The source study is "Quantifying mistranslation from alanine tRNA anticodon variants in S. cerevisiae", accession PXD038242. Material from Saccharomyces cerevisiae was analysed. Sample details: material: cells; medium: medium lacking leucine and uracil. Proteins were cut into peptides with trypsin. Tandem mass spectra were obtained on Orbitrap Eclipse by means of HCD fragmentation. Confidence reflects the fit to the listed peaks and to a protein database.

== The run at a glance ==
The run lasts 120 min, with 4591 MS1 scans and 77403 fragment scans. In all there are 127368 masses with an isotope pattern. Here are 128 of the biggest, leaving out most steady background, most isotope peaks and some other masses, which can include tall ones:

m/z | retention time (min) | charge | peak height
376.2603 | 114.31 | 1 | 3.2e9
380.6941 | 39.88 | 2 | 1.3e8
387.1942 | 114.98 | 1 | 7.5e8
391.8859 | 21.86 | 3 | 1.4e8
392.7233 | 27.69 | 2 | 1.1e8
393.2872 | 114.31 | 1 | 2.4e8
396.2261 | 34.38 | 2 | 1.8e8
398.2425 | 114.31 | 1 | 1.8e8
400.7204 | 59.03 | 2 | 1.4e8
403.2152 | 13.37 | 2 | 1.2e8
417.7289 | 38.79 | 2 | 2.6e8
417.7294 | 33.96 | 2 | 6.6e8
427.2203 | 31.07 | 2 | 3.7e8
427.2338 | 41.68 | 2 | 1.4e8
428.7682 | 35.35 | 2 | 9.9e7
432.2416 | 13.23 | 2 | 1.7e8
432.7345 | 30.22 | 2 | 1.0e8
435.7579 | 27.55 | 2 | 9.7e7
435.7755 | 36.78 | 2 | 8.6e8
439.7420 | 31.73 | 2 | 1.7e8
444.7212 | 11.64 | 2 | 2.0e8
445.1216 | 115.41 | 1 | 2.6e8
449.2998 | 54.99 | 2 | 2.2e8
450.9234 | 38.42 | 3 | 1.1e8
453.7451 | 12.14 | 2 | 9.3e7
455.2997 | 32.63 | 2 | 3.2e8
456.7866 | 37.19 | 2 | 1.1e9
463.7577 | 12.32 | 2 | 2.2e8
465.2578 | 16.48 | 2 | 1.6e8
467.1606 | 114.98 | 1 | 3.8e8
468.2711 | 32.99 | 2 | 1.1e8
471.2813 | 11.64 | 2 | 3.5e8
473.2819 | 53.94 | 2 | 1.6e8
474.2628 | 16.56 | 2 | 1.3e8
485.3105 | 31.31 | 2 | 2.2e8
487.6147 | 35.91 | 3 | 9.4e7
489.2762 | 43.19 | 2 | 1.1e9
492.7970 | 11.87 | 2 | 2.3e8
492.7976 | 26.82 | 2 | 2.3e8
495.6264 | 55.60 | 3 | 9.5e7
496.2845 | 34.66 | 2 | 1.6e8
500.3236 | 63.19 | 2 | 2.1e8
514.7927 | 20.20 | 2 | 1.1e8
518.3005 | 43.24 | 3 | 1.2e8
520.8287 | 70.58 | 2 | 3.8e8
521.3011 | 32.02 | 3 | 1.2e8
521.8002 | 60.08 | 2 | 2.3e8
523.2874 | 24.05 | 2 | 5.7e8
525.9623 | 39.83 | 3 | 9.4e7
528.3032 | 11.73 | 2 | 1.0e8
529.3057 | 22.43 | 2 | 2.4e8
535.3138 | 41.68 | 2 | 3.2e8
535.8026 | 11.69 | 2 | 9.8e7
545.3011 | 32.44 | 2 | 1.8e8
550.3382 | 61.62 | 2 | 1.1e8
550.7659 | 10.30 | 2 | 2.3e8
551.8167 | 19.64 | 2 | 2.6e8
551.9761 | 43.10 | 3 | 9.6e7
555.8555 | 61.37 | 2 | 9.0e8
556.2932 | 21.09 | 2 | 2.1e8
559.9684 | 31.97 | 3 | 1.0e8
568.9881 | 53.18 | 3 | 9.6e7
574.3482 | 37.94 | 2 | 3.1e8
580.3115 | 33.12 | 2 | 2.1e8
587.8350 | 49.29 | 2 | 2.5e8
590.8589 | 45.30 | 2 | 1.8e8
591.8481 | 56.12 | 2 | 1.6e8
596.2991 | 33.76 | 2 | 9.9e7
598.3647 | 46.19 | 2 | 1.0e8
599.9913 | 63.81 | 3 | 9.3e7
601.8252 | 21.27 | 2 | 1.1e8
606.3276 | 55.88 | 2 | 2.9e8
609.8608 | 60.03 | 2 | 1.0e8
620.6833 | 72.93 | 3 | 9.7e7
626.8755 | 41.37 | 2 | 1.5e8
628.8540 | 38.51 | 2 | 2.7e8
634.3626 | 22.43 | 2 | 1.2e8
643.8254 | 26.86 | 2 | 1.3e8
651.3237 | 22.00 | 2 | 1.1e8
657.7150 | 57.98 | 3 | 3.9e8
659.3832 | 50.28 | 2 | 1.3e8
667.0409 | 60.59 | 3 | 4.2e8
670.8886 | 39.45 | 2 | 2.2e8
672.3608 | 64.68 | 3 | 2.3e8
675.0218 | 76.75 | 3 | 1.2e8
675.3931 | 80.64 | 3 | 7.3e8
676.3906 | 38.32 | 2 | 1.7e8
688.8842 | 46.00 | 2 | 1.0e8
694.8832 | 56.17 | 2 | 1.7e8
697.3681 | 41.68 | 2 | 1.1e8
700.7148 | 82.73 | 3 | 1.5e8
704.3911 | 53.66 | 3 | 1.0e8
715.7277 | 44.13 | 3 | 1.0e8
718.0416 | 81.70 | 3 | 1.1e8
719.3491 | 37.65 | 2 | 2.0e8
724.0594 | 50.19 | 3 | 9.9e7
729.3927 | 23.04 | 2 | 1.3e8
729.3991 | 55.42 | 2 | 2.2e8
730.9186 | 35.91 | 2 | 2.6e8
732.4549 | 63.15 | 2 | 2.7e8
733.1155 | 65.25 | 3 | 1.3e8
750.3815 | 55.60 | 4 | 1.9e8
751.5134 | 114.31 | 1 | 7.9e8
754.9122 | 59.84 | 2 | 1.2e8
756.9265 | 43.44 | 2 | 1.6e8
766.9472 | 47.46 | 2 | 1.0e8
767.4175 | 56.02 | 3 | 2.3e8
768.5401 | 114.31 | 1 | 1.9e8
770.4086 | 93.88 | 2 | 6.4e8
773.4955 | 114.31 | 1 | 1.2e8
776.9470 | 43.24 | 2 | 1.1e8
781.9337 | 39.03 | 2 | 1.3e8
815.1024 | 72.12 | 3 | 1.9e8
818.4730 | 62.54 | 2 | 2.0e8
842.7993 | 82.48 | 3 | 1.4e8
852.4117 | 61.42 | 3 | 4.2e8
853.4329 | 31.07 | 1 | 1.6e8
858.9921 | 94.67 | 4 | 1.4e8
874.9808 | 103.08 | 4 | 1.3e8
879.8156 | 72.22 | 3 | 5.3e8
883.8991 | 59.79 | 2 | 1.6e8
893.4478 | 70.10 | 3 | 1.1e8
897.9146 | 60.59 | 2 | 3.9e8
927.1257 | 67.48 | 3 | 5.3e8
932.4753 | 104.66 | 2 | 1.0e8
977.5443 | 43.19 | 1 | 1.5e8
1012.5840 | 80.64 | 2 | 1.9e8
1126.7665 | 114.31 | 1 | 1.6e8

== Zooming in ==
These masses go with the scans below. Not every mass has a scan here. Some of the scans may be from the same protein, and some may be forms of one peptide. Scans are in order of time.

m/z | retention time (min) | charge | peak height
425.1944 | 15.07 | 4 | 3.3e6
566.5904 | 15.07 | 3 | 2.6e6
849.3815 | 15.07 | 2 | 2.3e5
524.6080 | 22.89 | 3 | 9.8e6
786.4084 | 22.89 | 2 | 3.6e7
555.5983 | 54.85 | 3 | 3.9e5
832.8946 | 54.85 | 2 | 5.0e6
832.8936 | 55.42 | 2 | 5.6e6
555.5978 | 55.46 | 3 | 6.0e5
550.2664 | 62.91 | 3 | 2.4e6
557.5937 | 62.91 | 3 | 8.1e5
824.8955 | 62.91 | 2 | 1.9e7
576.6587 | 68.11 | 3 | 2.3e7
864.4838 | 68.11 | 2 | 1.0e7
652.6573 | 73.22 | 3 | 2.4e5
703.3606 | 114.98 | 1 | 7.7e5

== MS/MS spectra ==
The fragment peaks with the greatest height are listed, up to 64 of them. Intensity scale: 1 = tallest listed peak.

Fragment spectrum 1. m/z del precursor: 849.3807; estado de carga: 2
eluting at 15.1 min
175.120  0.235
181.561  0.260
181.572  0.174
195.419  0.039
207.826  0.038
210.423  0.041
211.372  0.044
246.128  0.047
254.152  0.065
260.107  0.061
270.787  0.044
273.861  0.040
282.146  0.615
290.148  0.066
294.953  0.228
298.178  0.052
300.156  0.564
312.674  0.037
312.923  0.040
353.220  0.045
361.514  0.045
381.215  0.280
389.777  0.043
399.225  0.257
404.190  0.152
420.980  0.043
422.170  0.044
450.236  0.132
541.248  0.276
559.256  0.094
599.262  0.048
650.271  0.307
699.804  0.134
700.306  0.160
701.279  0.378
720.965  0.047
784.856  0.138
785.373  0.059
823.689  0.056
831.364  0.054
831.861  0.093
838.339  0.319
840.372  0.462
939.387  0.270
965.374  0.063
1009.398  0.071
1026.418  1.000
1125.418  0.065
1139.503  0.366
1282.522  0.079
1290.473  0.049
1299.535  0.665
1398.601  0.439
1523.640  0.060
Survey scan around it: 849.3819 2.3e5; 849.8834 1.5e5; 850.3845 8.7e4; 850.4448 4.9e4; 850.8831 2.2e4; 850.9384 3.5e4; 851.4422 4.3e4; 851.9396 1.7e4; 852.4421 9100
Peak identities: {"1026.42": "y8", "1299.54": "y10", "282.15": "b2-H2O", "300.16": "b2", "840.37": "prec-H2O 2+", "1398.60": "y11", "701.28": "y5", "1139.50": "y9", "838.34": "y6", "650.27": "y10 2+", "381.22": "b3-H2O", "541.25": "y4", "939.39": "y7", "399.23": "b3", "175.12": "y1", "700.31": "y11 2+ isotope", "404.19": "y3", "784.86": "y12 2+", "699.80": "y11 2+", "559.26": "b4", "1009.40": "y8-NH3", "290.15": "y2", "260.11": "VC[Carbamidomethyl] internal", "1523.64": "b12"}
ID: EK[Acetyl]VC[Carbamidomethyl]ISTHC[Carbamidomethyl]HNDR [99%]
Protein: 2-isopropylmalate synthase (LEU4, P06208) (or a close relative)

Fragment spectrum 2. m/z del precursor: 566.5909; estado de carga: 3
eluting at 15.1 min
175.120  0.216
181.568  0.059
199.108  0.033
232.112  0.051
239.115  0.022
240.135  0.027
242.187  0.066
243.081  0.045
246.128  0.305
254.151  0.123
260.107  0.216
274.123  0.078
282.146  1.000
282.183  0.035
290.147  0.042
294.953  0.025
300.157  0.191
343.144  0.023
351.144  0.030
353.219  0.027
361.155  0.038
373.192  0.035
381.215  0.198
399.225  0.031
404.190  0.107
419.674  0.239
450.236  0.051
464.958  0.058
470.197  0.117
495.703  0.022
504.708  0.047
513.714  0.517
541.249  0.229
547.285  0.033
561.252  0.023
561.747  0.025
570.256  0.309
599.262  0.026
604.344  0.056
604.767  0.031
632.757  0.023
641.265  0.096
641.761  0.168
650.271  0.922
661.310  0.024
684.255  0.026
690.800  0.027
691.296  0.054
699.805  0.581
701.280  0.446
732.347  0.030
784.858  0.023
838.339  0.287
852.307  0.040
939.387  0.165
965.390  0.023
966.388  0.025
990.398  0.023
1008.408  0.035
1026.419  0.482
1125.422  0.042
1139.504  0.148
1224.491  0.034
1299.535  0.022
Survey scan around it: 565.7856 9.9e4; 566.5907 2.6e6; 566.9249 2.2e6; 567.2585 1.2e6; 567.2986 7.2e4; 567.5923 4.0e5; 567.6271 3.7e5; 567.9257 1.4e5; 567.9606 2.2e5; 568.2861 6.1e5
Same neutral mass as scan 1, in a different charge state and at about the same time. The peaks in common include that scan's y6, y7, y8, y9, y10, y10 2+, y11 2+ and y12 2+.
Peak identities: {"282.15": "b2-H2O", "650.27": "y10 2+", "699.81": "y11 2+", "513.71": "y8 2+", "1026.42": "y8", "701.28": "y5", "570.26": "y9 2+", "246.13": "C[Carbamidomethyl]I-CO internal", "838.34": "y6", "419.67": "y6 2+", "541.25": "y4", "175.12": "y1", "260.11": "VC[Carbamidomethyl] internal", "381.22": "b3-H2O", "300.16": "b2", "641.76": "y10-NH3 2+", "939.39": "y7", "1139.50": "y9", "470.20": "y7 2+", "404.19": "y3", "641.27": "y10-H2O 2+", "274.12": "C[Carbamidomethyl]I internal", "691.30": "y11-NH3 2+", "232.11": "VC[Carbamidomethyl]-CO internal", "504.71": "y8-H2O 2+", "290.15": "y2", "361.16": "C[Carbamidomethyl]IS internal", "373.19": "VC[Carbamidomethyl]I internal", "1008.41": "y8-H2O", "399.23": "b3", "351.14": "y5 2+", "690.80": "y11-H2O 2+", "684.26": "y5-NH3", "561.75": "y9-NH3 2+", "343.14": "C[Carbamidomethyl]IS-H2O internal", "784.86": "y12 2+", "561.25": "y9-H2O 2+", "1299.54": "y10", "239.12": "TH internal"}
ID: EK[Acetyl]VC[Carbamidomethyl]ISTHC[Carbamidomethyl]HNDR [99%]
Protein: 2-isopropylmalate synthase (LEU4, P06208) (or a close relative)

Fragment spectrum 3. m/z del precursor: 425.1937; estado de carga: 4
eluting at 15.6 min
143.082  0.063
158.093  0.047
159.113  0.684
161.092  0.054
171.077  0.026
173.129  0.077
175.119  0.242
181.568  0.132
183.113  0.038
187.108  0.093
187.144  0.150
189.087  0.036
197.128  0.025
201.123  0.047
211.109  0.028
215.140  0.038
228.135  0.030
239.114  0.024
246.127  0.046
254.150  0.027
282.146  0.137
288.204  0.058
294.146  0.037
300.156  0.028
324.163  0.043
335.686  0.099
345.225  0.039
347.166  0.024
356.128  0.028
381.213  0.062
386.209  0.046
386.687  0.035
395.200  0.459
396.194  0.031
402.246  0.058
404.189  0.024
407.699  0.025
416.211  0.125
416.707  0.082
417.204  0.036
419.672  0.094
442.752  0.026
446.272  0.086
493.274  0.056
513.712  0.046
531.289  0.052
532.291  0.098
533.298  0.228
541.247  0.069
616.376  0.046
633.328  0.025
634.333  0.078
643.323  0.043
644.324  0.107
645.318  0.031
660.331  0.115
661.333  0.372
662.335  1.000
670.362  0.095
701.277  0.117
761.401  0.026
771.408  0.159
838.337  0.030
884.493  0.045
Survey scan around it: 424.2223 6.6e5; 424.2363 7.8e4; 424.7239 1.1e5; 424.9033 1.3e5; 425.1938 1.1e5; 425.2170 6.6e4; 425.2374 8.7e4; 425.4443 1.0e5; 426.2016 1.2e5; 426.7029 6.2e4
The same neutral mass as scan 1, in a different charge state. The peaks in common include scan 1's b2, y1, y3, y4, y5 and y6.
Peak identities: {"175.12": "y1", "282.15": "b2-H2O", "701.28": "y5", "419.67": "y6 2+", "541.25": "y4", "381.21": "b3-H2O", "158.09": "y1-NH3", "513.71": "y8 2+", "838.34": "y6", "300.16": "b2", "404.19": "y3"}
ID: EK[Acetyl]VC[Carbamidomethyl]ISTHC[Carbamidomethyl]HNDR [90%]
Protein: 2-isopropylmalate synthase (LEU4, P06208) (or a close relative)

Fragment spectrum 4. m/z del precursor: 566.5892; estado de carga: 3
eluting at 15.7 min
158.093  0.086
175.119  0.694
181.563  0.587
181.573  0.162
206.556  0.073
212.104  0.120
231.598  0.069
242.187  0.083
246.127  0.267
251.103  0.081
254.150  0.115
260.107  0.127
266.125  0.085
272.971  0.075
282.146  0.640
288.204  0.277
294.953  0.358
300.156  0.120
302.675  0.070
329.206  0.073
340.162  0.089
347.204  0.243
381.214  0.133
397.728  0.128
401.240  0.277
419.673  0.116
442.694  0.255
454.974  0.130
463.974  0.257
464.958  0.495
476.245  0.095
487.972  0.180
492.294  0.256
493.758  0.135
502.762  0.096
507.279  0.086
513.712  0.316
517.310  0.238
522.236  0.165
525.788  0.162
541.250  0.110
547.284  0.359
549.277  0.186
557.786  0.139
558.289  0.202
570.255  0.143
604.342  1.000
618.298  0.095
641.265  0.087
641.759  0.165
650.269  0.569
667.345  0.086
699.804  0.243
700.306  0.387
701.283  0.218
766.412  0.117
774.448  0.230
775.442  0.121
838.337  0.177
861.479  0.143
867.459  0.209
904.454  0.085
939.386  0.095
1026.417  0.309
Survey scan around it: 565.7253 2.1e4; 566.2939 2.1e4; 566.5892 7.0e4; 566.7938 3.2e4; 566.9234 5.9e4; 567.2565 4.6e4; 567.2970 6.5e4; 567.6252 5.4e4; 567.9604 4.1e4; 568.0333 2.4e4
Same neutral mass as scan 3, at another charge and at about the same time. The peaks in common include that scan's b2, y1, y4, y5, y6, y6 2+ and y8 2+.
Peak identities: {"175.12": "y1", "282.15": "b2-H2O", "650.27": "y10 2+", "700.31": "y11 2+ isotope", "513.71": "y8 2+", "1026.42": "y8", "699.80": "y11 2+", "701.28": "y5", "838.34": "y6", "641.76": "y10-NH3 2+", "570.26": "y9 2+", "381.21": "b3-H2O", "300.16": "b2", "419.67": "y6 2+", "541.25": "y4", "939.39": "y7", "641.27": "y10-H2O 2+", "158.09": "y1-NH3"}
ID: EK[Acetyl]VC[Carbamidomethyl]ISTHC[Carbamidomethyl]HNDR [99%]
Protein: 2-isopropylmalate synthase (LEU4, P06208) (or a close relative)
Another precursor seems to contribute: AGHTVTVYER (2+), giving b3 266.13, y5 667.35, y6 766.41, y7 867.46

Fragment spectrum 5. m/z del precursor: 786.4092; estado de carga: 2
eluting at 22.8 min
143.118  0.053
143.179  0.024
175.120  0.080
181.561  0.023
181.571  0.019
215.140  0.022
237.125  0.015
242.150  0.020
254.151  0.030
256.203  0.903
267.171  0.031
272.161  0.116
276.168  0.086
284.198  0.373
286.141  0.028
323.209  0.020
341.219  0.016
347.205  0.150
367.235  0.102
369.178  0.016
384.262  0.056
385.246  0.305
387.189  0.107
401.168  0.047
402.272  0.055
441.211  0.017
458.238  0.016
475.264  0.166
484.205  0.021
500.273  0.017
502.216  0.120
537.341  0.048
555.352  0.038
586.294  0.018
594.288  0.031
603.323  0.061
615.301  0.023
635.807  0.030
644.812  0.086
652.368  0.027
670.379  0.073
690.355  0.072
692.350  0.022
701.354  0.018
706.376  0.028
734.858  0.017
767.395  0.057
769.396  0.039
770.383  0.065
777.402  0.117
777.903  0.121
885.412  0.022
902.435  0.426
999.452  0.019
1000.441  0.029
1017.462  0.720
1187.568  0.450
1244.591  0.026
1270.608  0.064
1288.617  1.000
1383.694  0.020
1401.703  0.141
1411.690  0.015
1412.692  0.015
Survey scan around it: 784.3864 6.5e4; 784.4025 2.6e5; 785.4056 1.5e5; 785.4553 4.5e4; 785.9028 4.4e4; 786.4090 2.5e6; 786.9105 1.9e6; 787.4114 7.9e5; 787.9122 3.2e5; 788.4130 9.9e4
Peak identities: {"1288.62": "y11", "256.20": "a2", "1017.46": "y9", "1187.57": "y10", "902.44": "y8", "284.20": "b2", "385.25": "b3", "475.26": "y4", "347.21": "y3", "1401.70": "y12", "777.90": "prec-H2O 2+ isotope", "502.22": "TK[Acetyl]DD internal", "777.40": "prec-H2O 2+", "272.16": "TK[Acetyl] internal", "387.19": "TK[Acetyl]D internal", "367.24": "b3-H2O", "644.81": "y11 2+", "276.17": "y2", "175.12": "y1", "670.38": "b5", "690.36": "y6", "770.38": "y7-NH3", "1270.61": "y11-H2O", "603.32": "y5", "767.40": "b6-H2O", "143.12": "a1", "537.34": "b4-H2O", "401.17": "K[Acetyl]DD internal", "769.40": "y7-H2O", "555.35": "b4", "267.17": "b2-NH3", "594.29": "y10 2+", "635.81": "y11-H2O 2+", "254.15": "TK[Acetyl]-H2O internal", "1000.44": "y9-NH3", "286.14": "K[Acetyl]D internal", "652.37": "b5-H2O", "215.14": "LT internal", "692.35": "y12-H2O 2+", "885.41": "y8-NH3", "1383.69": "y12-H2O", "999.45": "y9-H2O", "701.35": "y12 2+", "586.29": "y5-NH3", "441.21": "PSQQ internal", "500.27": "LTK[Acetyl]D internal", "369.18": "TK[Acetyl]D-H2O internal", "458.24": "y4-NH3"}
ID: K[Acetyl]LTK[Acetyl]DDPSQQATR [90%]
Protein: 2-isopropylmalate synthase (LEU4, P06208) (or a close relative)

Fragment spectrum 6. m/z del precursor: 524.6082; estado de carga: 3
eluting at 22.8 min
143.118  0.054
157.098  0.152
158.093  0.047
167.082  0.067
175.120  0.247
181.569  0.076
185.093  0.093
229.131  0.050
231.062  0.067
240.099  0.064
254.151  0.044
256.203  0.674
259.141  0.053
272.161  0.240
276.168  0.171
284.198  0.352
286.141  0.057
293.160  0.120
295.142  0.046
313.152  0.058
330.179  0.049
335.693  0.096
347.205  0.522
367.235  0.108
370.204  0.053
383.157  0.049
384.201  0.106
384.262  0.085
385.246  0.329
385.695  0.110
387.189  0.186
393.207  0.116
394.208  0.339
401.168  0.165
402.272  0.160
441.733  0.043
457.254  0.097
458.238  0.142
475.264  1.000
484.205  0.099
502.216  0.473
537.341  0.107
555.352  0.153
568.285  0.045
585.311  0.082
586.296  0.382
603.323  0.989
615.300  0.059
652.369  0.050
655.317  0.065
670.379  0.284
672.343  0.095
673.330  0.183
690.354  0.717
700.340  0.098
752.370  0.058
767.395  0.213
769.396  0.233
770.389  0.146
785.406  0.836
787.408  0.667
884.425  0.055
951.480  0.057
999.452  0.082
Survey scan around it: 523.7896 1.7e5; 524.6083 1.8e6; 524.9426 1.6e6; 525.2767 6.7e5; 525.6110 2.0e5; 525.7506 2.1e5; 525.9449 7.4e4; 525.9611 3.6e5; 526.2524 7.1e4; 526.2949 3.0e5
Peak identities: {"475.26": "y4", "603.32": "y5", "785.41": "b6", "690.35": "y6", "256.20": "a2", "787.41": "y7", "347.21": "y3", "502.22": "TK[Acetyl]DD internal", "586.30": "y5-NH3", "284.20": "b2", "394.21": "y7 2+", "385.25": "b3", "670.38": "b5", "175.12": "y1", "272.16": "TK[Acetyl] internal", "769.40": "y7-H2O", "767.40": "b6-H2O", "387.19": "TK[Acetyl]D internal", "673.33": "y6-NH3", "276.17": "y2", "401.17": "K[Acetyl]DD internal", "555.35": "b4", "157.10": "PS-CO internal", "770.39": "y7-NH3", "458.24": "y4-NH3", "293.16": "y5-H2O 2+", "393.21": "b6 2+", "385.70": "y7-NH3 2+", "367.24": "b3-H2O", "537.34": "b4-H2O", "384.20": "b6-H2O 2+", "457.25": "y4-H2O", "335.69": "b5 2+", "672.34": "y6-H2O", "185.09": "PS internal", "999.45": "y9-H2O", "585.31": "y5-H2O", "231.06": "DD internal", "167.08": "PS-H2O internal", "313.15": "PSQ internal", "286.14": "K[Acetyl]D internal", "951.48": "b8-H2O", "884.43": "y8-H2O", "143.12": "a1", "259.14": "y2-NH3", "652.37": "b5-H2O", "229.13": "y4-H2O 2+", "330.18": "y3-NH3", "158.09": "y1-NH3", "295.14": "PSQ-H2O internal", "254.15": "TK[Acetyl]-H2O internal", "441.73": "b7 2+"}
ID: K[Acetyl]LTK[Acetyl]DDPSQQATR [40%] or [Acetyl]-KLTK[Acetyl]DDPSQQATR [30%] or another sequence or form [30%]
Localization is not certain.
Protein: 2-isopropylmalate synthase (LEU4, P06208) (or a close relative), if the peptide is right

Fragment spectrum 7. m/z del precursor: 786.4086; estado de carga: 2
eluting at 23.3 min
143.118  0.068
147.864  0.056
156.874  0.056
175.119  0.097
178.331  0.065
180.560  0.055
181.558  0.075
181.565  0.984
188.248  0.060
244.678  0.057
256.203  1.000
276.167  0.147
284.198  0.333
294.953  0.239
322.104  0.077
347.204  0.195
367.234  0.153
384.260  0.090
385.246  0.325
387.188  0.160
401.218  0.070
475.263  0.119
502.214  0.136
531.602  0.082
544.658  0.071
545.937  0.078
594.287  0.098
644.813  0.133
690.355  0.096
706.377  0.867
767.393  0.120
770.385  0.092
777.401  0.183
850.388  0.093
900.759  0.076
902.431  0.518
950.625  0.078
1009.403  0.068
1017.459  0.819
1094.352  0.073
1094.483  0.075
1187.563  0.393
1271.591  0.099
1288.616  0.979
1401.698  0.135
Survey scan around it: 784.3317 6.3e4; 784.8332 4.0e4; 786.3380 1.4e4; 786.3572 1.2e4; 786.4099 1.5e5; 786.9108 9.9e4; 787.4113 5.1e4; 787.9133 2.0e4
The same precursor as scan 5. Recurring here: scan 5's y6, y8, y9, y10, y10 2+, y11, y11 2+ and y12.
Peak identities: {"256.20": "a2", "1288.62": "y11", "1017.46": "y9", "902.43": "y8", "1187.56": "y10", "284.20": "b2", "385.25": "b3", "347.20": "y3", "777.40": "prec-H2O 2+", "387.19": "TK[Acetyl]D internal", "367.23": "b3-H2O", "276.17": "y2", "502.21": "TK[Acetyl]DD internal", "1401.70": "y12", "644.81": "y11 2+", "767.39": "b6-H2O", "475.26": "y4", "1271.59": "y11-NH3", "594.29": "y10 2+", "175.12": "y1", "690.36": "y6", "770.39": "y7-NH3", "143.12": "a1"}
ID: K[Acetyl]LTK[Acetyl]DDPSQQATR [90%]
Protein: 2-isopropylmalate synthase (LEU4, P06208) (or a close relative)

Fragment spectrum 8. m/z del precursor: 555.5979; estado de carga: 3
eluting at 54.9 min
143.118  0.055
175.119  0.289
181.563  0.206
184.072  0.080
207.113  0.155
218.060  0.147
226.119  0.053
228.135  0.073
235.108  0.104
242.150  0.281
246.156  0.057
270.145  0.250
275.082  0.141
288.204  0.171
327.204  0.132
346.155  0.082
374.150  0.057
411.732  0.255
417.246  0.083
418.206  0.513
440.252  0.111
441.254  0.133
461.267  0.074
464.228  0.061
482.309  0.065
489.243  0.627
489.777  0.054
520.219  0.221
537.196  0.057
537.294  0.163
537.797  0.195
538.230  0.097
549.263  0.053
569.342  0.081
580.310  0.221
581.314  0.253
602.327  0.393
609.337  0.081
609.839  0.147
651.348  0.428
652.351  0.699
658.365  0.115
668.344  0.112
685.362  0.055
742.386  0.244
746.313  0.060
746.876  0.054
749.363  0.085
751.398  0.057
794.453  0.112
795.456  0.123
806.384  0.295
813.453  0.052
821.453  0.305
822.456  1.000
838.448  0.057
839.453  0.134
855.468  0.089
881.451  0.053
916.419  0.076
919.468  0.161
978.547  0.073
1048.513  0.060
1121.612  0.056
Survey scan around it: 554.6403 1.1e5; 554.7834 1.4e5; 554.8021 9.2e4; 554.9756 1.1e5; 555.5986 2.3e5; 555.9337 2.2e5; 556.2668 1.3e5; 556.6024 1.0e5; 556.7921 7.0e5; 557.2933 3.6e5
Peak identities: {"489.24": "y5", "418.21": "y4", "602.33": "y6", "806.38": "y8", "175.12": "y1", "242.15": "VAA internal", "742.39": "y8-CH4SO", "919.47": "y9", "218.06": "b2", "275.08": "b3", "855.47": "y9-CH4SO", "749.36": "y7", "346.16": "a4", "916.42": "b10", "228.14": "GVA internal", "746.31": "b8", "1048.51": "y10", "374.15": "b4", "685.36": "y7-CH4SO"}
ID: GC[Carbamidomethyl]GVAATELGM[Oxidation]LAGADR [99%]
Protein: 2-isopropylmalate synthase (LEU4, P06208) (or a close relative)

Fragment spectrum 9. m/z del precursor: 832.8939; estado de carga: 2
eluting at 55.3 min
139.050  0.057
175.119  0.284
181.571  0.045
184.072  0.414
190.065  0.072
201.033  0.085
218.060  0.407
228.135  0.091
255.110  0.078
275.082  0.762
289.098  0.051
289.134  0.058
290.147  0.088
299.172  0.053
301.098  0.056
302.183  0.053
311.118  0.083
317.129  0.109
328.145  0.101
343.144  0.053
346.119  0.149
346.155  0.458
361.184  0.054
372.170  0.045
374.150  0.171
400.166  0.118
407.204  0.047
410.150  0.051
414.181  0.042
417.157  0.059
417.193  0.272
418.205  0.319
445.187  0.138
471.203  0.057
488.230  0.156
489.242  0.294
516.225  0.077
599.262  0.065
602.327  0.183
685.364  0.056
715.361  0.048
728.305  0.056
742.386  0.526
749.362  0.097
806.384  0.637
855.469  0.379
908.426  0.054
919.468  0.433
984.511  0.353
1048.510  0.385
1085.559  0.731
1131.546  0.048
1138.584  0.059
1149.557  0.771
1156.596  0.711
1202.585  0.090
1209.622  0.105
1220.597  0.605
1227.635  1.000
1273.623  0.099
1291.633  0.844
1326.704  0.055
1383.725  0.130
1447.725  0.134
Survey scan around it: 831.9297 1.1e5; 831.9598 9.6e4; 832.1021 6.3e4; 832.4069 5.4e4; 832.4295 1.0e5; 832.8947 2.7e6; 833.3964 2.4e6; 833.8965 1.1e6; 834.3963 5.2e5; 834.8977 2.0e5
The same neutral mass as scan 8, at another charge and at about the same time. Recurring here: scan 8's y1, y4, y5, y6, y7, y8, y9 and y10.
Peak identities: {"1227.64": "y13-CH4SO", "1291.63": "y13", "1149.56": "y11", "275.08": "b3", "1085.56": "y11-CH4SO", "1156.60": "y12-CH4SO", "806.38": "y8", "1220.60": "y12", "742.39": "y8-CH4SO", "346.16": "a4", "919.47": "y9", "218.06": "b2", "1048.51": "y10", "855.47": "y9-CH4SO", "984.51": "y10-CH4SO", "418.21": "y4", "489.24": "y5", "175.12": "y1", "417.19": "a5", "602.33": "y6", "374.15": "b4", "488.23": "a6", "445.19": "b5", "1447.73": "y15", "1383.73": "y15-CH4SO", "317.13": "C[Carbamidomethyl]GV internal", "1273.62": "y13-H2O", "749.36": "y7", "228.14": "GVA internal", "1202.59": "y12-H2O", "290.15": "y2", "516.23": "b6", "190.07": "a2", "599.26": "b7-H2O", "685.36": "y7-CH4SO", "728.31": "b8-H2O", "1326.70": "y14-CH4SO", "361.18": "y3", "299.17": "GVAA internal", "1131.55": "y11-H2O", "715.36": "y15-H2O 2+"}
ID: GC[Carbamidomethyl]GVAATELGM[Oxidation]LAGADR [99%]
Protein: 2-isopropylmalate synthase (LEU4, P06208) (or a close relative)

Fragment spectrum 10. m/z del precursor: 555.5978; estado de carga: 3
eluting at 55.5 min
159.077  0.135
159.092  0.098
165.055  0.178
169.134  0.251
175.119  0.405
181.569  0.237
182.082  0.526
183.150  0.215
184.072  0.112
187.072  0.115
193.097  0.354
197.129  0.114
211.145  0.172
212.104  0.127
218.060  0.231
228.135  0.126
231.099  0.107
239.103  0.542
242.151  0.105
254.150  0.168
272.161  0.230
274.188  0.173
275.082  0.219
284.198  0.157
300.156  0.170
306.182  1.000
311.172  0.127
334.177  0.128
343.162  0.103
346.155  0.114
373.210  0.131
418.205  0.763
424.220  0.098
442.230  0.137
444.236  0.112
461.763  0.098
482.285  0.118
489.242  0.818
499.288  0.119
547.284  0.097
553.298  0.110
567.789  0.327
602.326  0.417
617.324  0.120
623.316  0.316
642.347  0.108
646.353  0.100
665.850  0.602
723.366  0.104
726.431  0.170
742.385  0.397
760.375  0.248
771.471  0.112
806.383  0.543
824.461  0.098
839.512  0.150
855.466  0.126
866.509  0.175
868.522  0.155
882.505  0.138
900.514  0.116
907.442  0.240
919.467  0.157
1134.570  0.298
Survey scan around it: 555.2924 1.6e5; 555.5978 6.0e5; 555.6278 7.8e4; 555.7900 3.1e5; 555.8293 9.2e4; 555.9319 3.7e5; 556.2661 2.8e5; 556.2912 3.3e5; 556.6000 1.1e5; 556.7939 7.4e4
Same precursor as scan 8. Recurring here: that scan's b2, b3, y1, y4, y5, y6, y8 and y9.
Peak identities: {"489.24": "y5", "418.21": "y4", "806.38": "y8", "602.33": "y6", "175.12": "y1", "742.39": "y8-CH4SO", "218.06": "b2", "275.08": "b3", "300.16": "ELG internal", "919.47": "y9", "228.14": "GVA internal", "855.47": "y9-CH4SO", "242.15": "VAA internal"}
ID: GC[Carbamidomethyl]GVAATELGM[Oxidation]LAGADR [99%]
Protein: 2-isopropylmalate synthase (LEU4, P06208) (or a close relative)

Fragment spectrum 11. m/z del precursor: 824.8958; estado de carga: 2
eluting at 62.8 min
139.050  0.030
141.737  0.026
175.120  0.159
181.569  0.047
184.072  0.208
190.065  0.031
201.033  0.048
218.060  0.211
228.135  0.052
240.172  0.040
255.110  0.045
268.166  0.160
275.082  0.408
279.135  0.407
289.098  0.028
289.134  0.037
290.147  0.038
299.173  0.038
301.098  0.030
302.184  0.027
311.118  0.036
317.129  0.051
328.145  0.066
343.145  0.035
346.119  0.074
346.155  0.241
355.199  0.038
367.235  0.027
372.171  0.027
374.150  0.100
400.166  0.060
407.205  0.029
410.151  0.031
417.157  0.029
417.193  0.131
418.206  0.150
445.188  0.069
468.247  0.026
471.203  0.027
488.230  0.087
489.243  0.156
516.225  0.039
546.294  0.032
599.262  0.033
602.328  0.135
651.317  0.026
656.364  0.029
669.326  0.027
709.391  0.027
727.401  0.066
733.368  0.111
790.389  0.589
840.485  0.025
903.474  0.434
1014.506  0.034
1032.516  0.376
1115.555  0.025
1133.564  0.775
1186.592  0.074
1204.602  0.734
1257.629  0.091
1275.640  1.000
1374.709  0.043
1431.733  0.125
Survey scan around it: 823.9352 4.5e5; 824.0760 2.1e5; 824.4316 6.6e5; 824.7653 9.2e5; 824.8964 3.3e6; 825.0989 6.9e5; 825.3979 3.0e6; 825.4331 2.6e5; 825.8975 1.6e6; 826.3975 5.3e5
Against scan 10, the neutral mass is about 15.99 Da lighter. Shared peaks include that scan's b2, b3, y1, y4, y5 and y6. Shifted by that mass: scan 10's y8 to 790.39, y9 to 903.47.
Peak identities: {"1275.64": "y13", "1133.56": "y11", "1204.60": "y12", "790.39": "y8", "903.47": "y9", "275.08": "b3", "1032.52": "y10", "346.16": "a4", "218.06": "b2", "175.12": "y1", "489.24": "y5", "418.21": "y4", "602.33": "y6", "417.19": "a5", "1431.73": "y15", "733.37": "y7", "374.15": "b4", "1257.63": "y13-H2O", "488.23": "a6", "1186.59": "y12-H2O", "445.19": "b5", "228.14": "GVA internal", "317.13": "C[Carbamidomethyl]GV internal", "1374.71": "y14", "516.23": "b6", "299.17": "GVAA internal", "290.15": "y2", "1014.51": "y10-H2O", "599.26": "b7-H2O", "190.07": "a2", "1115.56": "y11-H2O"}
ID: GC[Carbamidomethyl]GVAATELGMLAGADR [99%]
Protein: 2-isopropylmalate synthase (LEU4, P06208) (or a close relative)

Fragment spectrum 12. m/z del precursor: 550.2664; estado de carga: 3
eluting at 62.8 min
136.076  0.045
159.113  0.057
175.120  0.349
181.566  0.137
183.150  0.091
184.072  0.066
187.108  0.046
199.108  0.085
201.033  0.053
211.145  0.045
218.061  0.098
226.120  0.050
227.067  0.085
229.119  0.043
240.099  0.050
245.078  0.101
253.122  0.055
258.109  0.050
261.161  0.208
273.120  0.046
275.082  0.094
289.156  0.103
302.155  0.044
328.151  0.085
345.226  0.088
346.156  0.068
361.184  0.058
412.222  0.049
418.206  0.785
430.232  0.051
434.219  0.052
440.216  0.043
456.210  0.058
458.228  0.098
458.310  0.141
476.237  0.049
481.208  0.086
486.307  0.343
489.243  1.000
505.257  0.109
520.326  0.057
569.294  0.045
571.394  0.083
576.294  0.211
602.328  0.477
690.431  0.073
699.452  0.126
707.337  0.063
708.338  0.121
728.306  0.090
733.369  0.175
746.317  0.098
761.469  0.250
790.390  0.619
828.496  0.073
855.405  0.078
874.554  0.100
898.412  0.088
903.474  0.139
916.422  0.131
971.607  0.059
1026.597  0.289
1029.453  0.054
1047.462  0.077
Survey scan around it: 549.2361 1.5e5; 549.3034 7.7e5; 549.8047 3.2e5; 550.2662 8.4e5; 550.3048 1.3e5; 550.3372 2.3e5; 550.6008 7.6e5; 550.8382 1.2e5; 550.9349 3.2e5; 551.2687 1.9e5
Same neutral mass as scan 11, in a different charge state and at about the same time. Recurring here: that scan's b3, y1, y4, y5, y6, y7, y8 and y9.
Peak identities: {"489.24": "y5", "418.21": "y4", "790.39": "y8", "602.33": "y6", "175.12": "y1", "733.37": "y7", "903.47": "y9", "916.42": "b10", "218.06": "b2", "746.32": "b8", "275.08": "b3", "728.31": "b8-H2O", "898.41": "b10-H2O", "1047.46": "b11", "361.18": "y3", "1029.45": "b11-H2O", "273.12": "y2-NH3", "302.16": "LGM internal"}
ID: GC[Carbamidomethyl]GVAATELGMLAGADR [99%]
Protein: 2-isopropylmalate synthase (LEU4, P06208) (or a close relative)

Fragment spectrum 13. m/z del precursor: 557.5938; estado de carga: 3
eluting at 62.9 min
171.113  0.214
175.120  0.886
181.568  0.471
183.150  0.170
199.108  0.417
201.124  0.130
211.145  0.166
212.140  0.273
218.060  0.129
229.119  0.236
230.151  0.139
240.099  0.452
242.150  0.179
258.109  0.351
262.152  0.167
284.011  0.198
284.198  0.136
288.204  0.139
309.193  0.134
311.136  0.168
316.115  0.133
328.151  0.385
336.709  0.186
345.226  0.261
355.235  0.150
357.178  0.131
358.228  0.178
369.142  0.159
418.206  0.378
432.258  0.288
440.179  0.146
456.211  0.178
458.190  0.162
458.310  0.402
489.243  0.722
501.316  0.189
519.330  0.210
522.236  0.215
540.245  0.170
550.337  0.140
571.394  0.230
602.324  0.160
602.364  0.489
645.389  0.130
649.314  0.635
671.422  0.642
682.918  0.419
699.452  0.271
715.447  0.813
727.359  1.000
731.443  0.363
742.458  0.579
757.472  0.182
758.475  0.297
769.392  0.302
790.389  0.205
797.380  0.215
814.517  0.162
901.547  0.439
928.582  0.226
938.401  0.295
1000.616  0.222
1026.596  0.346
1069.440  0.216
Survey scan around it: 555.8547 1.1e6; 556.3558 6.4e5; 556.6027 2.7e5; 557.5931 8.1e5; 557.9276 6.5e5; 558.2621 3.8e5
Against scan 12, this peptide measures about 21.98 Da heavier. The peaks in common include that scan's b2, y1, y4, y5, y6 and y8. Moved by the same mass: that scan's b10 to 938.40, b11 to 1069.44.
Peak identities: {"727.36": "y15 2+", "175.12": "y1", "489.24": "y5", "649.31": "y13 2+", "418.21": "y4", "938.40": "b10", "1069.44": "b11", "790.39": "y8", "242.15": "VAA internal", "602.32": "y6", "218.06": "b2"}
ID: GC[Carbamidomethyl]GVAATELGMLAGADR with a sodium ion in place of a proton (+21.982 Da); the site is not settled [90%]
Protein: 2-isopropylmalate synthase (LEU4, P06208) (or a close relative)

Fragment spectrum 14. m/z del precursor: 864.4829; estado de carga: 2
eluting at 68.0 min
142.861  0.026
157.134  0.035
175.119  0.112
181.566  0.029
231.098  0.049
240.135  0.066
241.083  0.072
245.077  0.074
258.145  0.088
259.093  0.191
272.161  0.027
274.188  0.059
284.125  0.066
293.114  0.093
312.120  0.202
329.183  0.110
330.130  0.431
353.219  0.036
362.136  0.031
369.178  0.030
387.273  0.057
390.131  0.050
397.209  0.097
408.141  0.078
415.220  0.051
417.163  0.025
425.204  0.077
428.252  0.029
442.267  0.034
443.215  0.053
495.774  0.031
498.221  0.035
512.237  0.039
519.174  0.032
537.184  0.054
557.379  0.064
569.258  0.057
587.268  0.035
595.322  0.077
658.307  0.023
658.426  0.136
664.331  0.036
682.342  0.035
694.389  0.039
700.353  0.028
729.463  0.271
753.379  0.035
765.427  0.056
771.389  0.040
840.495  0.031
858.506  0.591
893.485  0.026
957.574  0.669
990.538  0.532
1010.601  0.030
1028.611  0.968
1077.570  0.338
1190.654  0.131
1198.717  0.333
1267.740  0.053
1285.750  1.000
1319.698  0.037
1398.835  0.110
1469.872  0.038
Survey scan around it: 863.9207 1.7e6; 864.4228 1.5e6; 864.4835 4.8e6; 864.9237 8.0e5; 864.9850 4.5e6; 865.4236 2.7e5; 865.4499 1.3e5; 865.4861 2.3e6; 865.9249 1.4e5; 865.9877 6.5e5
Peak identities: {"1285.75": "y11", "1028.61": "y9", "957.57": "y8", "858.51": "y7", "330.13": "b3", "1198.72": "y10", "729.46": "y6", "312.12": "b3-H2O", "259.09": "b2", "658.43": "y5", "175.12": "y1", "1398.84": "y12", "329.18": "SK[Acetyl]A internal", "258.15": "SK[Acetyl] internal", "425.20": "b4-H2O", "241.08": "b2-H2O", "240.14": "SK[Acetyl]-H2O internal", "557.38": "y4", "274.19": "y2", "387.27": "y3", "443.22": "b4", "1267.74": "y11-H2O", "415.22": "a4", "231.10": "a2", "771.39": "b7", "512.24": "b5-H2O", "1469.87": "y13", "753.38": "b7-H2O", "682.34": "b6-H2O", "442.27": "AISK[Acetyl] internal", "840.50": "y7-H2O", "1010.60": "y9-H2O", "428.25": "SK[Acetyl]AV internal", "700.35": "b6", "272.16": "TK[Acetyl] internal"}
ID: EEAISK[Acetyl]AVEATK[Acetyl]LVR [90%]
Protein: 2-isopropylmalate synthase (LEU4, P06208) (or a close relative)

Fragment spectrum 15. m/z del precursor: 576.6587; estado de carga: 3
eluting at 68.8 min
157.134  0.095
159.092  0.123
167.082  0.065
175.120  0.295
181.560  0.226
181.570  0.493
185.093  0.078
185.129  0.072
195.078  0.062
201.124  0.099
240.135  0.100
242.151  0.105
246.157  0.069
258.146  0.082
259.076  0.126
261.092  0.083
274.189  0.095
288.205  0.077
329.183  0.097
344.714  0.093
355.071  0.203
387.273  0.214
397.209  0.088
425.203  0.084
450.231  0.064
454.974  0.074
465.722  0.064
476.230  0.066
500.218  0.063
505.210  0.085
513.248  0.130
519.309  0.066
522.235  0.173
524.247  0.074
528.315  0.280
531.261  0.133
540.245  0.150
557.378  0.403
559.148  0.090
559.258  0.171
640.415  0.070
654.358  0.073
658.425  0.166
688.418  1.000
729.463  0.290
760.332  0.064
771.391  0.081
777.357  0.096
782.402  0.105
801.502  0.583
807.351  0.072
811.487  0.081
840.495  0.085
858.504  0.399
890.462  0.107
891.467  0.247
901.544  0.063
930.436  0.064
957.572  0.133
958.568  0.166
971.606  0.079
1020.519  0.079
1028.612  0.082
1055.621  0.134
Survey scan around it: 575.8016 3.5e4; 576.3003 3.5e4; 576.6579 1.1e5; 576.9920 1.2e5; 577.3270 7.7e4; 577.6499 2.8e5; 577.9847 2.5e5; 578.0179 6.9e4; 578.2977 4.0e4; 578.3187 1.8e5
Same neutral mass as scan 14, in a different charge state. Recurring here: that scan's y2, y3, y4, y5, y6, y7, y8 and y9.
Peak identities: {"557.38": "y4", "858.50": "y7", "175.12": "y1", "729.46": "y6", "387.27": "y3", "658.43": "y5", "957.57": "y8", "329.18": "SK[Acetyl]A internal", "274.19": "y2", "840.50": "y7-H2O", "425.20": "b4-H2O", "1028.61": "y9", "771.39": "b7", "640.42": "y5-H2O"}
ID: EEAISK[Acetyl]AVEATK[Acetyl]LVR [90%]
Protein: 2-isopropylmalate synthase (LEU4, P06208) (or a close relative)

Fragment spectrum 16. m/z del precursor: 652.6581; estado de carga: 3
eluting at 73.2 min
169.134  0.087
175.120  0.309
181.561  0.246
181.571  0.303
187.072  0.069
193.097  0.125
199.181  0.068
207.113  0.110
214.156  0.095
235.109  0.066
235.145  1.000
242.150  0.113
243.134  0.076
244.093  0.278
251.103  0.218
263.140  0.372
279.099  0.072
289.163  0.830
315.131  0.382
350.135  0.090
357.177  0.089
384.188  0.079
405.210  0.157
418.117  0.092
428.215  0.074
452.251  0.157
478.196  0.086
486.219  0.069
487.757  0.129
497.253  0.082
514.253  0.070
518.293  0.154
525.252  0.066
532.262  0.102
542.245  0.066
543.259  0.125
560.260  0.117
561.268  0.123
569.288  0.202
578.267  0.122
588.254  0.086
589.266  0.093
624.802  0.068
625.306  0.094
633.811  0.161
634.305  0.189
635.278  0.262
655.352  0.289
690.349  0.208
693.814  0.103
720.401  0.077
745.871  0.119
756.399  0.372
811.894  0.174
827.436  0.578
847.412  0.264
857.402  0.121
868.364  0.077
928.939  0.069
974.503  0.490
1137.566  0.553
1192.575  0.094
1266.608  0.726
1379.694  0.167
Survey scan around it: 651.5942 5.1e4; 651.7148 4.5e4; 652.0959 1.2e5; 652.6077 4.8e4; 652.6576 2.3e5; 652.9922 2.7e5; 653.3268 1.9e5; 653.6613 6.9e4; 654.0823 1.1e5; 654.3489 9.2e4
Peak identities: {"235.15": "a2", "1266.61": "y10", "827.44": "y7", "1137.57": "y9", "974.50": "y8", "315.13": "ADQ internal", "263.14": "b2", "756.40": "y6", "175.12": "y1", "655.35": "y5", "244.09": "DQ internal", "847.41": "y14 2+", "690.35": "b6", "569.29": "y9 2+", "811.89": "y13 2+", "1379.69": "y11", "633.81": "y10 2+", "405.21": "y3", "518.29": "y4", "487.76": "y8 2+", "745.87": "y12-NH3 2+", "242.15": "QI internal", "207.11": "YA-CO internal", "214.16": "QI-CO internal", "625.31": "y10-H2O 2+ isotope", "350.14": "YAD internal", "357.18": "DQI internal", "478.20": "YADQ internal", "243.13": "IE internal", "428.22": "ADQI internal", "486.22": "DQIE internal", "187.07": "AD internal", "928.94": "y15 2+", "624.80": "y10-H2O 2+", "235.11": "YA internal"}
ID: VYADQIEYFATHITER [99%]
Protein: 2-isopropylmalate synthase (LEU4, P06208)

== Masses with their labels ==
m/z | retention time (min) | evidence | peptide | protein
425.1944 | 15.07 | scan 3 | EK[Acetyl]VC[Carbamidomethyl]ISTHC[Carbamidomethyl]HNDR | LEU4 (or a close relative)
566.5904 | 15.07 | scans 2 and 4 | EK[Acetyl]VC[Carbamidomethyl]ISTHC[Carbamidomethyl]HNDR | LEU4 (or a close relative)
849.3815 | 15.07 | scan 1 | EK[Acetyl]VC[Carbamidomethyl]ISTHC[Carbamidomethyl]HNDR | LEU4 (or a close relative)
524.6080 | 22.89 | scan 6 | K[Acetyl]LTK[Acetyl]DDPSQQATR (only a guess) | LEU4 (or a close relative), if the peptide is right
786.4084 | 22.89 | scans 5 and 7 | K[Acetyl]LTK[Acetyl]DDPSQQATR | LEU4 (or a close relative)
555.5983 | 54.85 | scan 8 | GC[Carbamidomethyl]GVAATELGM[Oxidation]LAGADR | LEU4 (or a close relative)
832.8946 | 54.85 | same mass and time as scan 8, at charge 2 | GC[Carbamidomethyl]GVAATELGM[Oxidation]LAGADR | LEU4 (or a close relative)
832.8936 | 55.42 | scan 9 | GC[Carbamidomethyl]GVAATELGM[Oxidation]LAGADR | LEU4 (or a close relative)
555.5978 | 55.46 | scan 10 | GC[Carbamidomethyl]GVAATELGM[Oxidation]LAGADR | LEU4 (or a close relative)
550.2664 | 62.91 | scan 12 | GC[Carbamidomethyl]GVAATELGMLAGADR | LEU4 (or a close relative)
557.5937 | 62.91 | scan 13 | GC[Carbamidomethyl]GVAATELGMLAGADR plus a sodium ion in place of a proton (+21.982 Da), site not determined | LEU4 (or a close relative)
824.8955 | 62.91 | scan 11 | GC[Carbamidomethyl]GVAATELGMLAGADR | LEU4 (or a close relative)
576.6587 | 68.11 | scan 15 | EEAISK[Acetyl]AVEATK[Acetyl]LVR | LEU4 (or a close relative)
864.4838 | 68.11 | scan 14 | EEAISK[Acetyl]AVEATK[Acetyl]LVR | LEU4 (or a close relative)
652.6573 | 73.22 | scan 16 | VYADQIEYFATHITER | LEU4
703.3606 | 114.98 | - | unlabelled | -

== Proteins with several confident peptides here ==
- Scans 1, 2, 3, 4, 5, 7, 8, 9, 10, 11, 12, 13, 14, 15 and 16: 5 peptides of 2-isopropylmalate synthase (LEU4, P06208). These scans cover residues 173-200 and 252-297 of its 619 residues. 4 of the peptides could also come from a close relative. Scan 6 may belong here too.